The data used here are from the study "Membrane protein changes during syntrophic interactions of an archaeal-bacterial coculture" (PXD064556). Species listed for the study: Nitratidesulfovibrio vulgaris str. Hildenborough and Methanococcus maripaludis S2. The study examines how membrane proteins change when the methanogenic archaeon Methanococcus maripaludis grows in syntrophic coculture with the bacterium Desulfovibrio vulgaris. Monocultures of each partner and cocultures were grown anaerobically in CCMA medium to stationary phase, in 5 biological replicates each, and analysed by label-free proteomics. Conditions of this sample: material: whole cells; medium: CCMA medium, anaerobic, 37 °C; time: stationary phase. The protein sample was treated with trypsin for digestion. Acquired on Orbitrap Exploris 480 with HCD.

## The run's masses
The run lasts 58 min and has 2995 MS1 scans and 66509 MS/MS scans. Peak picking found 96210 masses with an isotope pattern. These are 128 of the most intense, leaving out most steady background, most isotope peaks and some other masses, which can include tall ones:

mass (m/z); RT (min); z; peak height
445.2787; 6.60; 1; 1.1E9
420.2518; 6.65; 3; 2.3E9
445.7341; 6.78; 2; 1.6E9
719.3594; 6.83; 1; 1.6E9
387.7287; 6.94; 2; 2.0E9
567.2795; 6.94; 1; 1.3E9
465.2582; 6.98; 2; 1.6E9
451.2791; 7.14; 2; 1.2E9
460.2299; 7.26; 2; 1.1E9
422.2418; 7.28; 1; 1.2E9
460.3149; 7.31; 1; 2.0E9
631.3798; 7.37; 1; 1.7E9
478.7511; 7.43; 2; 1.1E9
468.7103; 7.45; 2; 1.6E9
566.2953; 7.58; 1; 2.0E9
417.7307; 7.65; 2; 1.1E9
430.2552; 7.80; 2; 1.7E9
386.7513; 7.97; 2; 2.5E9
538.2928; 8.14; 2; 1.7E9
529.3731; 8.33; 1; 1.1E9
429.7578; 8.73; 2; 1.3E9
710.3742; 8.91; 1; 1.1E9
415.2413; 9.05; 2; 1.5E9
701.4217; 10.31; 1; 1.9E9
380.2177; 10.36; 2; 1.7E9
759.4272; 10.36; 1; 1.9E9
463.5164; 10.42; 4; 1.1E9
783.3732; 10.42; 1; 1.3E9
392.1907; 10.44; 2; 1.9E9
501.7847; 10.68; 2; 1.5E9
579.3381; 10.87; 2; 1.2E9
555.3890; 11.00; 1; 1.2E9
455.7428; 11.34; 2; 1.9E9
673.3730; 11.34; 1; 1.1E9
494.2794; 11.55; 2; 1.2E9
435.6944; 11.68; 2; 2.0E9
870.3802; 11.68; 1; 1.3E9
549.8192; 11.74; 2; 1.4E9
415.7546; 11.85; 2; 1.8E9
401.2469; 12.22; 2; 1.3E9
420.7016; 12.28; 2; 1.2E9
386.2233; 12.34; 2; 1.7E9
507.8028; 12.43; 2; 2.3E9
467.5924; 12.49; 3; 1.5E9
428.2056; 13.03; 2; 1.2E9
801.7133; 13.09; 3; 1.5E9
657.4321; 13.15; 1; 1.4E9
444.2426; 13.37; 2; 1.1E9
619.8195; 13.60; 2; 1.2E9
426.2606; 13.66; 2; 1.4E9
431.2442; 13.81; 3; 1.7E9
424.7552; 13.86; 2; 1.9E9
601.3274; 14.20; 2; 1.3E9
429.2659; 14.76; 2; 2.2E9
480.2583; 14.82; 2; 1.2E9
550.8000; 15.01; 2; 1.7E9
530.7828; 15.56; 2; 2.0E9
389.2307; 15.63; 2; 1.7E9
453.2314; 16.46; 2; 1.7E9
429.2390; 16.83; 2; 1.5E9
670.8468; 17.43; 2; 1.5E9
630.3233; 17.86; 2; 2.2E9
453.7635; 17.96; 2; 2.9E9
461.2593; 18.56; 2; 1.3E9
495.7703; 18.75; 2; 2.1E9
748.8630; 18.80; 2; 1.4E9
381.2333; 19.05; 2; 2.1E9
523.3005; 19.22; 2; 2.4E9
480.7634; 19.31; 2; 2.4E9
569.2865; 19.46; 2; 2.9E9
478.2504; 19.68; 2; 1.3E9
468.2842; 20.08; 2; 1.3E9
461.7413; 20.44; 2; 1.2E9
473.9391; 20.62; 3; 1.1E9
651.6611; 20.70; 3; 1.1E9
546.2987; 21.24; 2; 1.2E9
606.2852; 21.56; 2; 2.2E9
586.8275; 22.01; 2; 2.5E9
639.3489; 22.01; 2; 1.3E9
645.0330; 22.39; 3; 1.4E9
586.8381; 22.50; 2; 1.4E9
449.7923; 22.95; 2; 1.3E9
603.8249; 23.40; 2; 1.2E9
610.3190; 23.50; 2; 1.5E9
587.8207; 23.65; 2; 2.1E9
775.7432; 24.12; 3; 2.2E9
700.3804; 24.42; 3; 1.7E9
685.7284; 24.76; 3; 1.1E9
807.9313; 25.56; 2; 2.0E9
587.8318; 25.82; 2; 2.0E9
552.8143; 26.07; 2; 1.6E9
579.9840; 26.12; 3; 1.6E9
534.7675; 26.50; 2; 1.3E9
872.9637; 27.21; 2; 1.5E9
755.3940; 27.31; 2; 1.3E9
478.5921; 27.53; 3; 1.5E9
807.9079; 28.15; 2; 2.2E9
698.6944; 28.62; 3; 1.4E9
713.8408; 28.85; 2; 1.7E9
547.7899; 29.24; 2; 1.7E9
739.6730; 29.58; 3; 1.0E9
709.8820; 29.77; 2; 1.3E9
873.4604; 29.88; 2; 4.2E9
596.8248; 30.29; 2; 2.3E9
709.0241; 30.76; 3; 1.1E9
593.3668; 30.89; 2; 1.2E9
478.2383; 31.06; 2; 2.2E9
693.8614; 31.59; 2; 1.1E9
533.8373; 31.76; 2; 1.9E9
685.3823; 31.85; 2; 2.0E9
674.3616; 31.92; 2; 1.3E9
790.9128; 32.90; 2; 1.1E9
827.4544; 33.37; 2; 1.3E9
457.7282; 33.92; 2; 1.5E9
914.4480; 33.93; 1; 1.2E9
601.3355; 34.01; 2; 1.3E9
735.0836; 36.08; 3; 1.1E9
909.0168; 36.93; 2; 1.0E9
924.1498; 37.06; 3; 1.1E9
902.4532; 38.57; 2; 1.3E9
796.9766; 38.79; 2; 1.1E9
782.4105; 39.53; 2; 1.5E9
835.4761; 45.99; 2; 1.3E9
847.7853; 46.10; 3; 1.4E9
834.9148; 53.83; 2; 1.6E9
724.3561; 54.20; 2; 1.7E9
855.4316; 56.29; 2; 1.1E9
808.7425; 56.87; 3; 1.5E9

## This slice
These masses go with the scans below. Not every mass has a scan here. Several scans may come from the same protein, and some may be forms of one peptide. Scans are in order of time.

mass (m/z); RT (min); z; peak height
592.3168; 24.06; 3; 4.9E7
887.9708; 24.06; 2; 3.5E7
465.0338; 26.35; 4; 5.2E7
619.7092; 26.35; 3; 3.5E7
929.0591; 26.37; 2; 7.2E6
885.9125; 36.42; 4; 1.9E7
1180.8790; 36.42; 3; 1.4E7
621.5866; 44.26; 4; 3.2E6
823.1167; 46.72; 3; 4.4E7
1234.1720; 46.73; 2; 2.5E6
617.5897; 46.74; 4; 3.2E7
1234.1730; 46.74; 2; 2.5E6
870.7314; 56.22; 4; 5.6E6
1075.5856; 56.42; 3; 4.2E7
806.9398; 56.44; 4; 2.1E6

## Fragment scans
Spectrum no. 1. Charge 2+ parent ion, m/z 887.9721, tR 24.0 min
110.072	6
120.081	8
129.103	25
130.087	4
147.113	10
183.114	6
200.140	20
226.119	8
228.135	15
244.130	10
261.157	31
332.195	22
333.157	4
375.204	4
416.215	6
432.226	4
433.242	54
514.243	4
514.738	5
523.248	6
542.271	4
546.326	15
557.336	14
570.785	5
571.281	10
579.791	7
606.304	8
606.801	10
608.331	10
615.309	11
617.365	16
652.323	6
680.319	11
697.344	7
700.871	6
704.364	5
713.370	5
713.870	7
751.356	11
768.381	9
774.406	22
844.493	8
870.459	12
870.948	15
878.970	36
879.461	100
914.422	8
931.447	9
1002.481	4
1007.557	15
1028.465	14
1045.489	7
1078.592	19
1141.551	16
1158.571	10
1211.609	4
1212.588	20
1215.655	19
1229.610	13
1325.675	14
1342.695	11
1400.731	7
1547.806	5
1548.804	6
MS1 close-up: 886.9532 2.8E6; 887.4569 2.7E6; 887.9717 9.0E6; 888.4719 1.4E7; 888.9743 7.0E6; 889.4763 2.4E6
Interpreted peaks:
p-NH3 2+: 879.461
y(4): 433.242
p-H2O 2+: 878.970
y(2): 261.157
y(1)-H2O: 129.103
y(14) 2+: 774.406
y(3): 332.195
b(11)-NH3: 1212.588
a(2): 200.140
y(11): 1215.655
y(10): 1078.592
y(6): 617.365
b(10)-NH3: 1141.551
b(2): 228.135
y(9): 1007.557
y(5): 546.326
b(9)-NH3: 1028.465
b(12)-NH3: 1325.675
b(11): 1229.610
b(7)-NH3: 751.356
b(6)-NH3: 680.319
b(11) 2+: 615.309
b(12): 1342.695
y(2)-NH3: 244.130
b(10)-NH3 2+: 571.281
b(10): 1158.571
b(11)-NH3 2+: 606.801
y(1): 147.113
y(11) 2+: 608.331
b(8): 931.447
b(7): 768.381
b(8)-NH3: 914.422
b(11)-H2O 2+: 606.304
y(8): 844.493
immonium F: 120.081
y(13): 1400.731
b(6): 697.344
b(9): 1045.489
b(10) 2+: 579.791
b(13)-H2O 2+ 13C: 713.870
b(9) 2+: 523.248
y(13) 2+: 700.871
immonium H: 110.072
y(4)-NH3: 416.215
y(14) 13C: 1548.804
b(9)-NH3 2+: 514.738
y(14): 1547.806
b(13)-H2O 2+: 713.370
b(10)-H2O 2+: 570.785
b(11)-H2O: 1211.609
b(5)-H2O: 542.271
b(9)-H2O 2+: 514.243
int FGQ: 333.157
b(4): 432.226
b(3): 375.204
y(1)-NH3: 130.087
Best hit: QVFGQHAYNIAITANK
Confidence in the match: firm

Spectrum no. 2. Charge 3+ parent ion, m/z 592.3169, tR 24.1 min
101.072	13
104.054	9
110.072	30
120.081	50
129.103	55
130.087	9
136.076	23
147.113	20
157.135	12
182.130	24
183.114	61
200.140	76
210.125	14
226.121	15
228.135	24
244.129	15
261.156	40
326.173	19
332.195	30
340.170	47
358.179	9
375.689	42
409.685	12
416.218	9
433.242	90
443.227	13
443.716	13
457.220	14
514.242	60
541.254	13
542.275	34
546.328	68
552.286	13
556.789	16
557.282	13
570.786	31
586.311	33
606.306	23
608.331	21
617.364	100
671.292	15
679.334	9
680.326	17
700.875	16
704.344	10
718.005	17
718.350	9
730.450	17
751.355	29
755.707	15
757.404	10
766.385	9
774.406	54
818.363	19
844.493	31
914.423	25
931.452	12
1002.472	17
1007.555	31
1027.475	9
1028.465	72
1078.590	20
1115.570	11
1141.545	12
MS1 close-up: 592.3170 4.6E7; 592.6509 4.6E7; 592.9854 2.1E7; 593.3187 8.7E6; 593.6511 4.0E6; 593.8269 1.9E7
Same neutral mass as scan 1, in a different charge state and at about the same time. The peaks in common include that scan's y(5), y(6), y(8), y(9), y(10), y(11) 2+, y(13) 2+ and y(14) 2+.
Interpreted peaks:
y(6): 617.364
y(4): 433.242
a(2): 200.140
b(9)-NH3: 1028.465
y(5): 546.328
b(9)-H2O 2+: 514.242
y(1)-H2O: 129.103
y(14) 2+: 774.406
immonium F: 120.081
b(6)-H2O 2+: 340.170
b(7)-H2O 2+: 375.689
y(2): 261.156
b(5)-H2O: 542.275
p-H2O 3+: 586.311
b(10)-H2O 2+: 570.786
y(8): 844.493
y(9): 1007.555
immonium H: 110.072
y(3): 332.195
b(7)-NH3: 751.355
b(8)-NH3: 914.423
b(2): 228.135
immonium Y: 136.076
b(11)-H2O 2+: 606.306
y(11) 2+: 608.331
y(1): 147.113
y(10): 1078.590
y(7): 730.450
y(13) 2+: 700.875
y(2)-NH3: 244.129
b(2)-H2O: 210.125
b(8)-H2O 2+: 457.220
a(1): 101.072
b(8): 931.452
b(10)-NH3: 1141.545
b(3)-NH3: 358.179
b(9)-H2O: 1027.475
b(6)-H2O: 679.334
y(1)-NH3: 130.087
y(4)-NH3: 416.218
Best hit: QVFGQHAYNIAITANK
Confidence in the match: firm

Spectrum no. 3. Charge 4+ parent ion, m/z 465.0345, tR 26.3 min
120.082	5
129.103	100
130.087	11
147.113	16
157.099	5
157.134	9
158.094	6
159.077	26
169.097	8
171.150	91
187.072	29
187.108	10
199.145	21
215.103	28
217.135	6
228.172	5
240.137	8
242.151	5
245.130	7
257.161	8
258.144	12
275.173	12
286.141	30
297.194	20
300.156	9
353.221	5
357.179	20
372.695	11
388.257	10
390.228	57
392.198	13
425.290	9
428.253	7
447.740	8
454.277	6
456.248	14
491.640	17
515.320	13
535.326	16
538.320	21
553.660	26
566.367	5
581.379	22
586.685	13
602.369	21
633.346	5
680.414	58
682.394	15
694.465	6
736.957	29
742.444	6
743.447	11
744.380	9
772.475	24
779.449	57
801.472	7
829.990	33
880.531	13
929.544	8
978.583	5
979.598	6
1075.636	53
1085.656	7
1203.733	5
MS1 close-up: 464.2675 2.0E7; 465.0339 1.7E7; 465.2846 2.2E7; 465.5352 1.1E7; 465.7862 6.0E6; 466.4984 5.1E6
Interpreted peaks:
y(1)-H2O: 129.103
a(2): 171.150
y(12) 2+: 680.414
y(6) 2+: 390.228
y(6): 779.449
y(9): 1075.636
y(15) 2+: 829.990
int VDA: 286.141
y(13) 2+: 736.957
int DA: 187.072
int VD: 215.103
int DA-CO: 159.077
y(15) 3+: 553.660
y(14) 2+: 772.475
y(9) 2+: 538.320
b(2): 199.145
y(10) 2+: 602.369
int KPA: 297.194
int DALG: 357.179
y(13) 3+: 491.640
y(1): 147.113
y(4): 535.326
y(5): 682.394
int PFF: 392.198
y(14) 3+: 515.320
y(16) 3+: 586.685
y(2): 275.173
y(2)-NH3: 258.144
y(1)-NH3: 130.087
y(3): 388.257
int VD-CO: 187.108
int KPAK: 425.290
int DAL: 300.156
y(2)-H2O: 257.161
int PA: 169.097
int PF: 245.130
int PF-CO: 217.135
y(7) 2+: 454.277
y(10): 1203.733
int IQ: 242.151
y(8): 978.583
int VK: 228.172
immonium F: 120.082
int PFFIQ: 633.346
int GV: 157.099
Best hit: VVDALGVKPAKPFFIQK
Confidence in the match: firm

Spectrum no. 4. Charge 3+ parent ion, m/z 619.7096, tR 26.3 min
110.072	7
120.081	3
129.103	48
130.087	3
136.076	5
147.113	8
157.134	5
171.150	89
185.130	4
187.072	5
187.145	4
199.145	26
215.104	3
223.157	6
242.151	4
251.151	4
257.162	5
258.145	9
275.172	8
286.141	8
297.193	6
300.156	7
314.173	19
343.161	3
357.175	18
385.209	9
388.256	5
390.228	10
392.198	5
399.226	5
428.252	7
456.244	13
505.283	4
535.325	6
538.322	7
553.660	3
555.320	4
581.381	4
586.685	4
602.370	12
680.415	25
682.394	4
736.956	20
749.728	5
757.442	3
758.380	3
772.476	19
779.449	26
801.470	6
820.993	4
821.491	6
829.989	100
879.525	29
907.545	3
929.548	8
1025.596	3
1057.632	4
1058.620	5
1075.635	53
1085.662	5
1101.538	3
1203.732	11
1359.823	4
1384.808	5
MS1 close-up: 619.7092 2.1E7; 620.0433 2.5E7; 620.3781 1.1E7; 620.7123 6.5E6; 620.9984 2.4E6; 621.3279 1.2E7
Same neutral mass as scan 3, at another charge and at about the same time. Shared peaks include scan 3's y(10), y(10) 2+, y(12) 2+, y(13) 2+, y(14) 2+, y(15) 2+, y(15) 3+ and y(16) 3+.
Interpreted peaks:
y(15) 2+: 829.989
a(2): 171.150
y(9): 1075.635
y(1)-H2O: 129.103
b(2): 199.145
y(6): 779.449
y(12) 2+: 680.415
y(13) 2+: 736.956
y(14) 2+: 772.476
b(3): 314.173
y(10) 2+: 602.370
y(10): 1203.732
y(6) 2+: 390.228
b(4): 385.209
y(2)-NH3: 258.145
y(2): 275.172
int VDA: 286.141
y(1): 147.113
y(9) 2+: 538.322
int DAL: 300.156
int KPA: 297.193
y(4): 535.325
y(2)-H2O: 257.162
int VDAL: 399.226
y(3): 388.256
int DA: 187.072
int PFF: 392.198
int AL-CO: 157.134
y(5): 682.394
y(16) 3+: 586.685
int PFFI: 505.283
int IQ: 242.151
b(6): 555.320
int AL: 185.130
y(12): 1359.823
immonium F: 120.081
y(1)-NH3: 130.087
int VD: 215.104
y(7): 907.545
y(15) 3+: 553.660
Best hit: VVDALGVKPAKPFFIQK
Confidence in the match: firm

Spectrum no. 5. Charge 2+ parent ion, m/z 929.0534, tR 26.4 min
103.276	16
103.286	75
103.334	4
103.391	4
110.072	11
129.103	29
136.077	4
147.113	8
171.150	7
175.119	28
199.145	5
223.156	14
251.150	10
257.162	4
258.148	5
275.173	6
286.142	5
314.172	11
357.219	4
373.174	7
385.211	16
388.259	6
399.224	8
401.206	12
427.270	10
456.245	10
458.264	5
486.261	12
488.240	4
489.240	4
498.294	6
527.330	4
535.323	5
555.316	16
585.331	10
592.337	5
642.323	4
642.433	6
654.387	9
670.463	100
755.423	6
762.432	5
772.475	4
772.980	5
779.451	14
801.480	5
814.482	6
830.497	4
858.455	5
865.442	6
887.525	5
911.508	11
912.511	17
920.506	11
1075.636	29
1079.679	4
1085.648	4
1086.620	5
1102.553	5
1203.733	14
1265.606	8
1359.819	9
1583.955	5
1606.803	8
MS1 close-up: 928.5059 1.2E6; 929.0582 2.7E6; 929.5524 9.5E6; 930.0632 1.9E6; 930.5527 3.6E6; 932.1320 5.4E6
The same neutral mass as scan 4, at another charge and at about the same time. The peaks in common include scan 4's y(2), y(3), y(4), y(6), y(9), y(10), y(12) and y(14) 2+.
Interpreted peaks:
y(9): 1075.636
y(1)-H2O: 129.103
b(6): 555.316
b(4): 385.211
y(10): 1203.733
y(6): 779.451
b(3): 314.172
y(12): 1359.819
b(7): 654.387
int VDAL: 399.224
y(1): 147.113
a(2): 171.150
b(5): 498.294
y(2): 275.173
y(3): 388.259
b(2): 199.145
y(14) 2+ 13C: 772.980
y(2)-NH3: 258.148
int VDA: 286.142
y(4): 535.323
y(14) 2+: 772.475
y(2)-H2O: 257.162
Best hit: VVDALGVKPAKPFFIQK
Confidence in the match: good

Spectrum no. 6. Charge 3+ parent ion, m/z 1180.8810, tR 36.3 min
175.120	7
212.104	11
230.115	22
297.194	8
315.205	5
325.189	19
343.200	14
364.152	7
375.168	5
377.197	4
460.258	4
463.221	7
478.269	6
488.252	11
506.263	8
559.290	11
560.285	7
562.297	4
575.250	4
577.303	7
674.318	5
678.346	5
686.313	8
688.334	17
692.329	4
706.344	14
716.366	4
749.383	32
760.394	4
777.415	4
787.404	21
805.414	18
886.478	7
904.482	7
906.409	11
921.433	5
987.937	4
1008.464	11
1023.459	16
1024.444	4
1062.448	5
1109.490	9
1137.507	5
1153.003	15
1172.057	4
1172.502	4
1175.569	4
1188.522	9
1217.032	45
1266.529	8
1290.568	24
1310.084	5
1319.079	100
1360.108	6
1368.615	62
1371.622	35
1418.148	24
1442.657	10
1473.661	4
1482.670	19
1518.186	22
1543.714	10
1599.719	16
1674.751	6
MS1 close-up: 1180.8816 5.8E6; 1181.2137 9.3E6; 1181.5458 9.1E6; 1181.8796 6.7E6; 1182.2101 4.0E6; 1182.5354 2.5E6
Interpreted peaks:
y(26) 2+: 1319.079
y(27) 2+: 1368.615
y(24) 2+: 1217.032
y(13): 1371.622
y(7): 749.383
y(25) 2+: 1290.568
y(28) 2+: 1418.148
y(30) 2+: 1518.186
b(3): 230.115
b(8)-H2O: 787.404
b(4)-H2O: 325.189
y(29) 2+: 1482.670
b(8): 805.414
b(7)-H2O: 688.334
y(19) 2+: 1023.459
y(31) 2+: 1599.719
y(22) 2+: 1153.003
b(7): 706.344
b(4): 343.200
b(6)-H2O: 559.290
y(17) 2+: 906.409
b(5)-H2O: 488.252
y(10): 1008.464
b(3)-H2O: 212.104
y(15): 1543.714
y(14): 1442.657
y(23) 2+: 1188.522
y(21) 2+: 1109.490
y(13) 2+: 686.313
b(5): 506.263
b(6): 577.303
int YAE: 364.152
b(9): 904.482
int YAEV: 463.221
y(1): 175.120
b(9)-H2O: 886.478
y(27)-NH3 2+: 1360.108
a(5): 478.269
y(16): 1674.751
y(11): 1137.507
y(9): 921.433
a(4): 315.205
y(26)-H2O 2+: 1310.084
a(7): 678.346
y(3): 377.197
y(29)-H2O 2+: 1473.661
y(18) 2+: 987.937
a(8): 777.415
Best hit: GATIYAEVVGFGASGDAYHMTAPHESGDGMALAMR
Confidence in the match: firm

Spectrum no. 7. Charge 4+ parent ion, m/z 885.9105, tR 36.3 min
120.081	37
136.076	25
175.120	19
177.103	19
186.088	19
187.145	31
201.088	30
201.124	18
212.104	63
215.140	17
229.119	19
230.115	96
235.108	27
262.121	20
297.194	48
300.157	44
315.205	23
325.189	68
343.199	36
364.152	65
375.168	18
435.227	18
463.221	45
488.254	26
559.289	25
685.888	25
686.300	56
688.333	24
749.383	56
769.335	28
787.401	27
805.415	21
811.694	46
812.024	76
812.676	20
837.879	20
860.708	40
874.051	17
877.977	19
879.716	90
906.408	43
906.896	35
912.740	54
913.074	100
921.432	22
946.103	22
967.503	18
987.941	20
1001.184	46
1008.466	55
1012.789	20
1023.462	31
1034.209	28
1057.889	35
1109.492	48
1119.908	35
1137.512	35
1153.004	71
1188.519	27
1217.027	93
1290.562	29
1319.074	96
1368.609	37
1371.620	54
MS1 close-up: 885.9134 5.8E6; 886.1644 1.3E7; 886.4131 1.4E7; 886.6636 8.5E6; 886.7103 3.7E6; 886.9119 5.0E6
Same neutral mass as scan 6, in a different charge state and at about the same time. Shared peaks include scan 6's y(19) 2+, y(21) 2+, y(22) 2+, y(23) 2+, y(24) 2+, y(25) 2+, y(26) 2+ and y(27) 2+.
Interpreted peaks:
y(27) 3+ 13C: 913.074
b(3): 230.115
y(26) 2+: 1319.074
y(24) 2+: 1217.027
y(26) 3+: 879.716
y(24) 3+ 13C: 812.024
y(22) 2+: 1153.004
b(4)-H2O: 325.189
int YAE: 364.152
b(3)-H2O: 212.104
y(7): 749.383
y(10): 1008.466
y(13): 1371.620
y(27) 3+: 912.740
y(21) 2+: 1109.492
y(24) 3+: 811.694
int YAEV: 463.221
int AEV: 300.157
y(17) 2+: 906.408
y(25) 3+: 860.708
immonium F: 120.081
y(27) 2+: 1368.609
b(4): 343.199
y(11): 1137.512
y(19) 2+: 1023.462
int TI-CO: 187.145
int AE: 201.088
y(25) 2+: 1290.562
int YA: 235.108
b(8)-H2O: 787.401
y(23) 2+: 1188.519
b(5)-H2O: 488.254
immonium Y: 136.076
b(6)-H2O: 559.289
b(7)-H2O: 688.333
a(4): 315.205
y(9): 921.432
b(8): 805.415
y(16) 2+: 837.879
y(18) 2+: 987.941
int GFG: 262.121
y(1): 175.120
int EV: 229.119
int EV-CO: 201.124
int TI: 215.140
Best hit: GATIYAEVVGFGASGDAYHMTAPHESGDGMALAMR
Confidence in the match: firm

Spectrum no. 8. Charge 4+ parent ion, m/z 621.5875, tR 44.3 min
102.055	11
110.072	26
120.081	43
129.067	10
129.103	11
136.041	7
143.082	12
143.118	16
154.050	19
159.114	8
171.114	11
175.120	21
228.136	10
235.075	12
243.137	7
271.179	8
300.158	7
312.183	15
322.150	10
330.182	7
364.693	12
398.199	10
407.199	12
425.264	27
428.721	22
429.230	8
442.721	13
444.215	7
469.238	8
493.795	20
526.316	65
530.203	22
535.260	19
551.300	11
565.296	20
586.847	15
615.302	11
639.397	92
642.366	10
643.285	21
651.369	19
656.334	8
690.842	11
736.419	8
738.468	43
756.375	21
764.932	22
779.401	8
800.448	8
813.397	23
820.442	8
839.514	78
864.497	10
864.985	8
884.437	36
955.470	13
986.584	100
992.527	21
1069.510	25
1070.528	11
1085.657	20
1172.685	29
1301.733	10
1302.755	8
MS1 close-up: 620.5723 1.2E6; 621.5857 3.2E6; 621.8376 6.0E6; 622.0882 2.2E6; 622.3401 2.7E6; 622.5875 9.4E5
Interpreted peaks:
y(8): 986.584
y(5): 639.397
y(7): 839.514
y(4): 526.316
immonium F: 120.081
y(6): 738.468
b(9): 884.437
y(10): 1172.685
y(3): 425.264
immonium H: 110.072
b(12): 1069.510
b(8): 813.397
y(14) 2+: 764.932
b(5): 530.203
b(7): 756.375
y(1): 175.120
b(6): 643.285
y(9): 1085.657
y(8) 2+: 493.795
b(12) 2+: 535.260
y(11) 2+: 651.369
int LG-CO: 143.118
y(2): 312.183
y(10) 2+: 586.847
b(9) 2+: 442.721
b(10): 955.470
b(8) 2+: 407.199
b(2): 235.075
int AA: 143.082
immonium E: 102.055
int LG: 171.114
b(15)-H2O 2+: 690.842
b(6) 2+: 322.150
int GGL: 228.136
y(11)-H2O 2+: 642.366
b(8)-H2O 2+: 398.199
y(11): 1301.733
int GA: 129.067
b(10)-H2O 2+: 469.238
b(14) 2+: 656.334
y(15) 2+: 800.448
y(13) 2+: 736.419
int GLE: 300.158
int LE: 243.137
Best hit: SM(ox)TGHLLGAAGGLESVFTVLTLHR
Confidence in the match: firm

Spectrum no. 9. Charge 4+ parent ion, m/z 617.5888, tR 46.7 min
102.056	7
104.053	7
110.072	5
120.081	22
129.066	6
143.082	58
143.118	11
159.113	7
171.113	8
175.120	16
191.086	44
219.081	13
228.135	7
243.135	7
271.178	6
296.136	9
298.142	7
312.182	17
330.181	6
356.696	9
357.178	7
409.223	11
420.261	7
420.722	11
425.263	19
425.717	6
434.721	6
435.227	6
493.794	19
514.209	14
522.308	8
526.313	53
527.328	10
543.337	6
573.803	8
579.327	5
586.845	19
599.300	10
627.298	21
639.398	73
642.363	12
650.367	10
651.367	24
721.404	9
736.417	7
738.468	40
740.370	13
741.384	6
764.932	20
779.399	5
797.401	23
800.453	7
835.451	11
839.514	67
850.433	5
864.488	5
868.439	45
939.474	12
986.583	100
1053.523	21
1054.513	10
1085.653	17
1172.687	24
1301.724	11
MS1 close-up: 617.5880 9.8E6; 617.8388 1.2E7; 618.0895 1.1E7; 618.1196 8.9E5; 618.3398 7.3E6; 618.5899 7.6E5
Against scan 8, this peptide measures about 15.99 Da lighter. The peaks in common include that scan's y(9), y(10), y(10) 2+, y(11), y(11) 2+, y(13) 2+, y(14) 2+ and y(15) 2+. Shifted by that mass: scan 8's b(2) to 219.081, b(5) to 514.209, b(6) to 627.298, b(7) to 740.370, b(8) to 797.401.
Interpreted peaks:
y(8): 986.583
y(5): 639.398
y(7): 839.514
int AA: 143.082
y(4): 526.313
b(9): 868.439
a(2): 191.086
y(6): 738.468
y(11) 2+: 651.367
y(10): 1172.687
b(8): 797.401
immonium F: 120.081
b(12): 1053.523
b(6): 627.298
y(14) 2+: 764.932
y(10) 2+: 586.845
y(3): 425.263
y(8) 2+: 493.794
y(9): 1085.653
y(2): 312.182
y(1): 175.120
b(5): 514.209
b(2): 219.081
b(7): 740.370
y(11)-H2O 2+: 642.363
b(10): 939.474
int LG-CO: 143.118
int TGHL: 409.223
y(11): 1301.724
a(6): 599.300
int TGH: 296.136
int LG: 171.113
int LE: 243.135
y(15) 2+: 800.453
immonium M: 104.053
int GGL: 228.135
y(13) 2+: 736.417
immonium E: 102.056
y(7) 2+: 420.261
int GGLE: 357.178
int GA: 129.066
y(9) 2+: 543.337
int SVFT: 435.227
b(9)-H2O 2+: 425.717
b(9) 2+: 434.721
b(16) 2+: 741.384
b(9)-H2O: 850.433
immonium H: 110.072
b(8)-H2O: 779.399
y(17) 2+: 864.488
Best hit: SMTGHLLGAAGGLESVFTVLTLHR
Confidence in the match: firm

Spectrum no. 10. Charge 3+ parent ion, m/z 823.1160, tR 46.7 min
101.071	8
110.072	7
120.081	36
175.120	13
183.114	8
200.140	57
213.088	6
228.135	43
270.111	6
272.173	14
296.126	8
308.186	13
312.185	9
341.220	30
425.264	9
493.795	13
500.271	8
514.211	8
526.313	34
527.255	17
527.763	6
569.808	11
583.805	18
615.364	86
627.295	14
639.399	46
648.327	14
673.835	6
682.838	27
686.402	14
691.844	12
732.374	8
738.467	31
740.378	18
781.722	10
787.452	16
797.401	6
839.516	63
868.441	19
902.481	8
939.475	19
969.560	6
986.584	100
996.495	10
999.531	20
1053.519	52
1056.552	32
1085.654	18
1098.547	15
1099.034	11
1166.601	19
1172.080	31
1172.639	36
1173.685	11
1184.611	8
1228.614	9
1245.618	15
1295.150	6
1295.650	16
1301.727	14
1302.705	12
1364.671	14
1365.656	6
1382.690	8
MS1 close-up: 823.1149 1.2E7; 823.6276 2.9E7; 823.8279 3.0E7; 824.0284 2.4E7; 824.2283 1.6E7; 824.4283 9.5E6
The same neutral mass as scan 9, at another charge and at about the same time. Shared peaks include that scan's y(4), y(5), y(6), y(7), y(8), y(8) 2+, y(9) and y(11).
Interpreted peaks:
y(8): 986.584
y(7): 839.516
b(12): 1053.519
y(5): 639.399
immonium F: 120.081
y(4): 526.313
y(6): 738.467
b(15)-H2O 2+: 682.838
b(10): 939.475
b(9): 868.441
b(13): 1166.601
b(13) 2+: 583.805
b(7): 740.378
y(9): 1085.654
b(14): 1295.650
y(11): 1301.727
b(15)-H2O: 1364.671
b(14) 2+: 648.327
b(6): 627.295
y(8) 2+: 493.795
y(1): 175.120
b(15) 2+: 691.844
b(11): 996.495
y(3): 425.264
b(16)-H2O 2+: 732.374
b(5): 514.211
b(15): 1382.690
immonium H: 110.072
b(8): 797.401
y(8)-NH3: 969.560
Best hit: SMTGHLLGAAGGLESVFTVLTLHR
Confidence in the match: firm
Apparently also in the isolation window: NLIFGANYLQSHILHFYHLSAQDFVQGPDTAPFVPR, charge 5, m/z 823.43; its peaks: b(2) 228.135, y(2) 272.173, b(3) 341.220, y(5) 615.364, y(6) 686.402, y(7) 787.452, y(8) 902.481, y(9) 999.531, y(10) 1056.552, y(11) 1184.611

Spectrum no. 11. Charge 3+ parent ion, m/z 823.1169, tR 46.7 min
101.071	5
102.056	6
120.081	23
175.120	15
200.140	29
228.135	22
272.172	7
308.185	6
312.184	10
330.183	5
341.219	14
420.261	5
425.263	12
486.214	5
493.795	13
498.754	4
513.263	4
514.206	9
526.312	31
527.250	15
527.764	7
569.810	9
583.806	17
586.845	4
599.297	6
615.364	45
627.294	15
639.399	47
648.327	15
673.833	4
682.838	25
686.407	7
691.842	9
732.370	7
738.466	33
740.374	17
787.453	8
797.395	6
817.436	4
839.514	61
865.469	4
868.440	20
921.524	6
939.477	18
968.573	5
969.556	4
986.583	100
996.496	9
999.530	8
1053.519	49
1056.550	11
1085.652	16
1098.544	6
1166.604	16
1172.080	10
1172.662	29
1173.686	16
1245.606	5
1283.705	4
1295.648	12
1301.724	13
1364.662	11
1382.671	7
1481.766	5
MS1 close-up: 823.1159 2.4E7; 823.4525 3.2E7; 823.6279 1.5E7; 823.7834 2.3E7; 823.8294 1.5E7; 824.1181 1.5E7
The same precursor as scan 10 and at about the same time. Shared peaks include that scan's y(4), y(5), y(6), y(7), y(8), y(8) 2+, y(9) and y(11).
Interpreted peaks:
y(8): 986.583
y(7): 839.514
b(12): 1053.519
y(5): 639.399
y(6): 738.466
y(4): 526.312
b(15)-H2O 2+: 682.838
immonium F: 120.081
b(9): 868.440
b(10): 939.477
b(7): 740.374
b(13) 2+: 583.806
b(13): 1166.604
y(9): 1085.652
b(6): 627.294
b(14) 2+: 648.327
y(1): 175.120
y(8) 2+: 493.795
y(11): 1301.724
b(14): 1295.648
y(3): 425.263
b(15)-H2O: 1364.662
b(15) 2+: 691.842
b(11): 996.496
b(5): 514.206
b(15): 1382.671
b(16)-H2O 2+: 732.370
b(8): 797.395
a(6): 599.297
immonium E: 102.056
y(8)-H2O: 968.573
y(7) 2+: 420.261
a(5): 486.214
p-NH3 3+: 817.436
y(10) 2+: 586.845
b(11) 2+: 498.754
y(8)-NH3: 969.556
y(11)-H2O: 1283.705
Best hit: SMTGHLLGAAGGLESVFTVLTLHR
Confidence in the match: firm
Apparently also in the isolation window: NLIFGANYLQSHILHFYHLSAQDFVQGPDTAPFVPR, charge 5, m/z 823.43; its peaks: b(2) 228.135, y(2) 272.172, b(3) 341.219, y(5) 615.364, y(7) 787.453, y(9) 999.530, y(10) 1056.550

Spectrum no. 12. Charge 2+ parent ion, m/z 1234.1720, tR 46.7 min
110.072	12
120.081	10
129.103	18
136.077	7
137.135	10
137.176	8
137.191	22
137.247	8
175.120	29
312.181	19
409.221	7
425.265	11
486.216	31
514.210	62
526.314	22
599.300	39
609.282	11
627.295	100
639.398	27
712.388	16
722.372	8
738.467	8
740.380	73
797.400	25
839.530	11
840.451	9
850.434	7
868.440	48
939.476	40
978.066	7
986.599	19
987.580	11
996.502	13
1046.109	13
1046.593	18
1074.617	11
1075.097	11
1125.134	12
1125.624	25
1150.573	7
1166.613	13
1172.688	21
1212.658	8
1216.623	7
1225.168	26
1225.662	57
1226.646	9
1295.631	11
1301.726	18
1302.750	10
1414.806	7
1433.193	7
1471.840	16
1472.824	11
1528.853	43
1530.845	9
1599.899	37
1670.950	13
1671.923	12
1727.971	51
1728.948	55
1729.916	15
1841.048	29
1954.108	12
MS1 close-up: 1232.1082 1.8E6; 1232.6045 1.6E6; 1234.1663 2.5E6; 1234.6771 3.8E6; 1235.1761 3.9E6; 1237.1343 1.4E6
The same neutral mass as scan 11, at another charge and at about the same time. The peaks in common include scan 11's y(1), y(3), y(4), y(5), y(6), y(7), y(8) and y(11).
Interpreted peaks:
b(6): 627.295
b(7): 740.380
b(5): 514.210
p-NH3 2+: 1225.662
y(17): 1727.971
b(9): 868.440
y(14): 1528.853
b(10): 939.476
a(6): 599.300
y(15): 1599.899
a(5): 486.216
y(18): 1841.048
y(1): 175.120
y(5): 639.398
p-H2O 2+: 1225.168
b(8): 797.400
y(4): 526.314
y(10): 1172.688
y(2): 312.181
y(8): 986.599
y(11): 1301.726
y(13): 1471.840
a(7): 712.388
y(16): 1670.950
b(13): 1166.613
y(20) 2+: 1046.109
b(11): 996.502
immonium H: 110.072
y(19): 1954.108
y(22) 2+: 1125.134
y(3): 425.265
y(7): 839.530
b(14): 1295.631
b(6)-H2O: 609.282
y(21) 2+: 1074.617
immonium F: 120.081
a(9): 840.451
b(7)-H2O: 722.372
y(6): 738.467
int TGHL: 409.221
b(9)-H2O: 850.434
y(12): 1414.806
Best hit: SMTGHLLGAAGGLESVFTVLTLHR
Confidence in the match: firm

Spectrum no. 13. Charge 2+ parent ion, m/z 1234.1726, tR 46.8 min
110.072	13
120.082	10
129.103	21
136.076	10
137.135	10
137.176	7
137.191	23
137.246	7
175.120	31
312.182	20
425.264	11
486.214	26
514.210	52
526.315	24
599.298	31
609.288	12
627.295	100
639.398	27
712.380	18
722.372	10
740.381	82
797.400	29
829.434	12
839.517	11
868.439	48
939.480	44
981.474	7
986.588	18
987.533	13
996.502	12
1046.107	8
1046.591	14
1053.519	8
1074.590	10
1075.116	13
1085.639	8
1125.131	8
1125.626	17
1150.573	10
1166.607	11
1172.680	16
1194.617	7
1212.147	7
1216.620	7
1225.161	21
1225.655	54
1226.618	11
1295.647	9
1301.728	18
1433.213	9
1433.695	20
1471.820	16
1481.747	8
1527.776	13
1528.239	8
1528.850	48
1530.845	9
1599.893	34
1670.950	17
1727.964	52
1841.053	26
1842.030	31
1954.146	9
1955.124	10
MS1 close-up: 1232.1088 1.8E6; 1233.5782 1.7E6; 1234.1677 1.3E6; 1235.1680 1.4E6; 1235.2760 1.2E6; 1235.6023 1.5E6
The same precursor as scan 12 and at about the same time. Shared peaks include scan 12's y(14), y(15), y(16), y(17), y(18), y(19), y(20) 2+ and y(22) 2+.
Interpreted peaks:
b(6): 627.295
b(7): 740.381
p-NH3 2+: 1225.655
y(17): 1727.964
b(5): 514.210
b(9): 868.439
y(14): 1528.850
b(10): 939.480
y(15): 1599.893
y(1): 175.120
a(6): 599.298
b(8): 797.400
y(5): 639.398
a(5): 486.214
y(18): 1841.053
y(4): 526.315
p-H2O 2+: 1225.161
y(2): 312.182
a(7): 712.380
y(11): 1301.728
y(8): 986.588
y(22) 2+ 13C: 1125.626
y(16): 1670.950
y(10): 1172.680
y(13): 1471.820
immonium H: 110.072
b(6)-H2O: 609.288
b(11): 996.502
y(7): 839.517
y(3): 425.264
b(13): 1166.607
b(7)-H2O: 722.372
immonium F: 120.082
y(21) 2+: 1074.590
b(14): 1295.647
y(19): 1954.146
b(12): 1053.519
y(22) 2+: 1125.131
b(16): 1481.747
y(20) 2+: 1046.107
y(9): 1085.639
Best hit: SMTGHLLGAAGGLESVFTVLTLHR
Confidence in the match: firm

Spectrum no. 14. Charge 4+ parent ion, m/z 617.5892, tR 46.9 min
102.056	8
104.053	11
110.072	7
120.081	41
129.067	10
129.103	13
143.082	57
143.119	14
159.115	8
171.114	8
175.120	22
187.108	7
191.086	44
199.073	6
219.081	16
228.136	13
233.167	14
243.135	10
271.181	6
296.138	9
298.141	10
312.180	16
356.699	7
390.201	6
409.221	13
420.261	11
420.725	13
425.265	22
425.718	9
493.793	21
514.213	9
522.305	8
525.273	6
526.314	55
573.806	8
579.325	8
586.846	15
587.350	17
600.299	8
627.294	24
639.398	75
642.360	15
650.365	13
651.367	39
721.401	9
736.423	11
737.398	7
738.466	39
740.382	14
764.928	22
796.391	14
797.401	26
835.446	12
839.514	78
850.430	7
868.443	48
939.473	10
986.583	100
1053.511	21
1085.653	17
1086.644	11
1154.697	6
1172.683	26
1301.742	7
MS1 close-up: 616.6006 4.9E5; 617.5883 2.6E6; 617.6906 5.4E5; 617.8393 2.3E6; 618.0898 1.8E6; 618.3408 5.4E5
Same neutral mass as scan 11, in a different charge state and at about the same time. Recurring here: scan 11's y(5), y(6), y(7), y(7) 2+, y(8), y(8) 2+, y(9) and y(10) 2+.
Interpreted peaks:
y(8): 986.583
y(7): 839.514
y(5): 639.398
int AA: 143.082
y(4): 526.314
b(9): 868.443
a(2): 191.086
immonium F: 120.081
y(11) 2+: 651.367
y(6): 738.466
b(8): 797.401
y(10): 1172.683
b(6): 627.294
y(1): 175.120
y(3): 425.265
y(14) 2+: 764.928
y(8) 2+: 493.793
b(12): 1053.511
y(9): 1085.653
y(10) 2+ 13C: 587.350
b(2): 219.081
y(2): 312.180
y(10) 2+: 586.846
y(11)-H2O 2+: 642.360
int LG-CO: 143.119
b(7): 740.382
int TGHL: 409.221
int GGL: 228.136
y(7) 2+: 420.261
y(13) 2+: 736.423
immonium M: 104.053
b(10): 939.473
int GA: 129.067
int LE: 243.135
b(9)-H2O 2+: 425.718
b(5): 514.213
int TGH: 296.138
immonium E: 102.056
int SV-CO: 159.115
int LG: 171.114
b(9)-H2O: 850.430
immonium H: 110.072
int SV: 187.108
b(8)-H2O 2+: 390.201
Best hit: SMTGHLLGAAGGLESVFTVLTLHR
Confidence in the match: firm

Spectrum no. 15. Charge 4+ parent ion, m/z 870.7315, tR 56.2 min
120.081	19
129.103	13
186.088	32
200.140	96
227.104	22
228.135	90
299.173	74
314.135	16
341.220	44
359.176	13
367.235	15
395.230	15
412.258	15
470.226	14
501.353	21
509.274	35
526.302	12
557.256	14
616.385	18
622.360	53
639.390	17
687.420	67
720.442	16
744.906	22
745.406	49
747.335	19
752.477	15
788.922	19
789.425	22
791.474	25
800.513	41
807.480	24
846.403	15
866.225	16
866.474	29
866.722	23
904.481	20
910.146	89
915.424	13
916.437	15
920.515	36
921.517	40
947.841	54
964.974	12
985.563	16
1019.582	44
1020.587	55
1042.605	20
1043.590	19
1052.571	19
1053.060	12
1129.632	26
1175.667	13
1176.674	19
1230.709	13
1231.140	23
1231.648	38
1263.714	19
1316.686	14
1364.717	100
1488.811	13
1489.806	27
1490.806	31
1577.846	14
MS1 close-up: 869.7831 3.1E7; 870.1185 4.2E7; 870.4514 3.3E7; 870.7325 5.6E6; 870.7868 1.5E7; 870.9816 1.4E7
Interpreted peaks:
y(26) 2+: 1364.717
int IN-CO: 200.140
int IN: 228.135
y(26) 3+: 910.146
b(3): 299.173
y(6): 687.420
y(27) 3+: 947.841
b(6)-NH3: 622.360
int IIN: 341.220
y(7): 800.513
y(23) 2+ 13C: 1231.648
b(5)-NH3: 509.274
b(2): 186.088
p-NH3 4+: 866.474
y(11): 1129.632
p-NH3 4+ 13C: 866.722
y(23) 2+: 1231.140
y(14)-H2O 2+: 744.906
y(4): 501.353
y(10): 1042.605
immonium F: 120.081
b(12): 1263.714
y(20) 2+: 1052.571
y(5): 616.385
b(6): 639.390
p-H2O 4+: 866.225
y(9): 985.563
b(4)-NH3: 395.230
b(4): 412.258
b(7): 752.477
b(5): 526.302
Best hit: QGIINILPAVDELVDRVAGEFTSGNAIADVKVR
Confidence in the match: firm

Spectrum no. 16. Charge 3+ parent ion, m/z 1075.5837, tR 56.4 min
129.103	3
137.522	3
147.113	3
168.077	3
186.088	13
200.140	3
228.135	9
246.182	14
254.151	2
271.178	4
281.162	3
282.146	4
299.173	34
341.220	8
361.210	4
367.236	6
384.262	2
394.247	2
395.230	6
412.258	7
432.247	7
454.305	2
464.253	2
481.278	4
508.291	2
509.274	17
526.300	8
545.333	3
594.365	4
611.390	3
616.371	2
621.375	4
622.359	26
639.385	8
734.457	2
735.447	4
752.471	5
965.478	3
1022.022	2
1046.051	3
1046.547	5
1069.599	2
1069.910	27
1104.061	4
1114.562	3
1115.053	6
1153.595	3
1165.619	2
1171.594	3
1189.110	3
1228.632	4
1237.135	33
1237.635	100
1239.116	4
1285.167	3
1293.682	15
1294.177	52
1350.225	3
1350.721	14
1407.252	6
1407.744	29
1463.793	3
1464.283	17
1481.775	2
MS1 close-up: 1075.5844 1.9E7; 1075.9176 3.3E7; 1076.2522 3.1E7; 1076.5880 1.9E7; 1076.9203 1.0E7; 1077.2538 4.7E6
Compared with scan 15, the neutral mass is about 255.17 Da lighter. Recurring here: that scan's b(2), b(3), b(4), b(5), b(6) and b(7). Shifted by that mass, divided by the ion's charge: that scan's y(4) to 246.182 (y(2) here), y(5) to 361.210 (y(3) here), y(6) to 432.247 (y(4) here), y(7) to 545.333 (y(5) here), y(26) 2+ to 1237.135 (y(24) 2+ here).
Interpreted peaks:
b(3): 299.173
y(24) 2+: 1237.135
p-NH3 3+: 1069.910
b(6)-NH3: 622.359
b(5)-NH3: 509.274
y(25) 2+: 1293.682
y(2): 246.182
b(2): 186.088
int IN: 228.135
int IIN: 341.220
b(6): 639.385
b(5): 526.300
y(4): 432.247
b(4): 412.258
b(4)-NH3: 395.230
y(27) 2+: 1407.252
y(20) 2+ 13C: 1046.547
b(7): 752.471
b(3)-NH3: 282.146
b(7)-NH3: 735.447
a(3): 271.178
y(24)-NH3 2+: 1228.632
y(3): 361.210
b(6)-H2O: 621.375
y(28) 2+: 1463.793
y(20) 2+: 1046.051
a(6): 611.390
y(25)-NH3 2+: 1285.167
y(1): 147.113
y(26) 2+: 1350.225
b(3)-H2O: 281.162
int IN-CO: 200.140
y(1)-H2O: 129.103
b(2)-H2O: 168.077
y(5): 545.333
a(4): 384.262
b(4)-H2O: 394.247
b(5)-H2O: 508.291
int IINI: 454.305
b(29)-NH3 2+: 1481.775
y(6): 616.371
b(7)-H2O: 734.457
Best hit: QGIINILPAVDELVDRVAGEFTSGNAIADVK
Confidence in the match: good

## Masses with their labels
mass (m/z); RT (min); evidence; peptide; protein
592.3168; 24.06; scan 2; QVFGQHAYNIAITANK; fabF
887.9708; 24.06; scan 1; QVFGQHAYNIAITANK; fabF
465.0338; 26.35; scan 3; VVDALGVKPAKPFFIQK; bamA
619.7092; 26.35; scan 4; VVDALGVKPAKPFFIQK; bamA
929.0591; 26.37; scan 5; VVDALGVKPAKPFFIQK; bamA
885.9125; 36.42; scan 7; GATIYAEVVGFGASGDAYHMTAPHESGDGMALAMR; fabF
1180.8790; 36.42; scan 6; GATIYAEVVGFGASGDAYHMTAPHESGDGMALAMR; fabF
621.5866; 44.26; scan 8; SM(ox)TGHLLGAAGGLESVFTVLTLHR; fabF
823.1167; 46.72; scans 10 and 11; SMTGHLLGAAGGLESVFTVLTLHR; fabF
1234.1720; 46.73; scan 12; SMTGHLLGAAGGLESVFTVLTLHR; fabF
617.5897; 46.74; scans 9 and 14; SMTGHLLGAAGGLESVFTVLTLHR; fabF
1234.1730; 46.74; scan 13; SMTGHLLGAAGGLESVFTVLTLHR; fabF
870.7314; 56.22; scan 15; QGIINILPAVDELVDRVAGEFTSGNAIADVKVR; bamA
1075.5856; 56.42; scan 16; QGIINILPAVDELVDRVAGEFTSGNAIADVK; bamA
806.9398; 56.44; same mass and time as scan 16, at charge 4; QGIINILPAVDELVDRVAGEFTSGNAIADVK; bamA

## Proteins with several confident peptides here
- Scans 1, 2, 6, 7, 8, 9, 10, 11, 12, 13 and 14: 3 peptides of 3-oxoacyl-[acyl-carrier-protein] synthase 2 (fabF, Q72CS9, Nitratidesulfovibrio vulgaris). These scans cover residues 252-286 and 322-361 of its 415 residues.
- Scans 3, 4, 5, 15 and 16: 3 peptides of Outer membrane protein assembly factor BamA (bamA, Q729H8, Nitratidesulfovibrio vulgaris). These scans cover residues 18-67 of its 791 residues.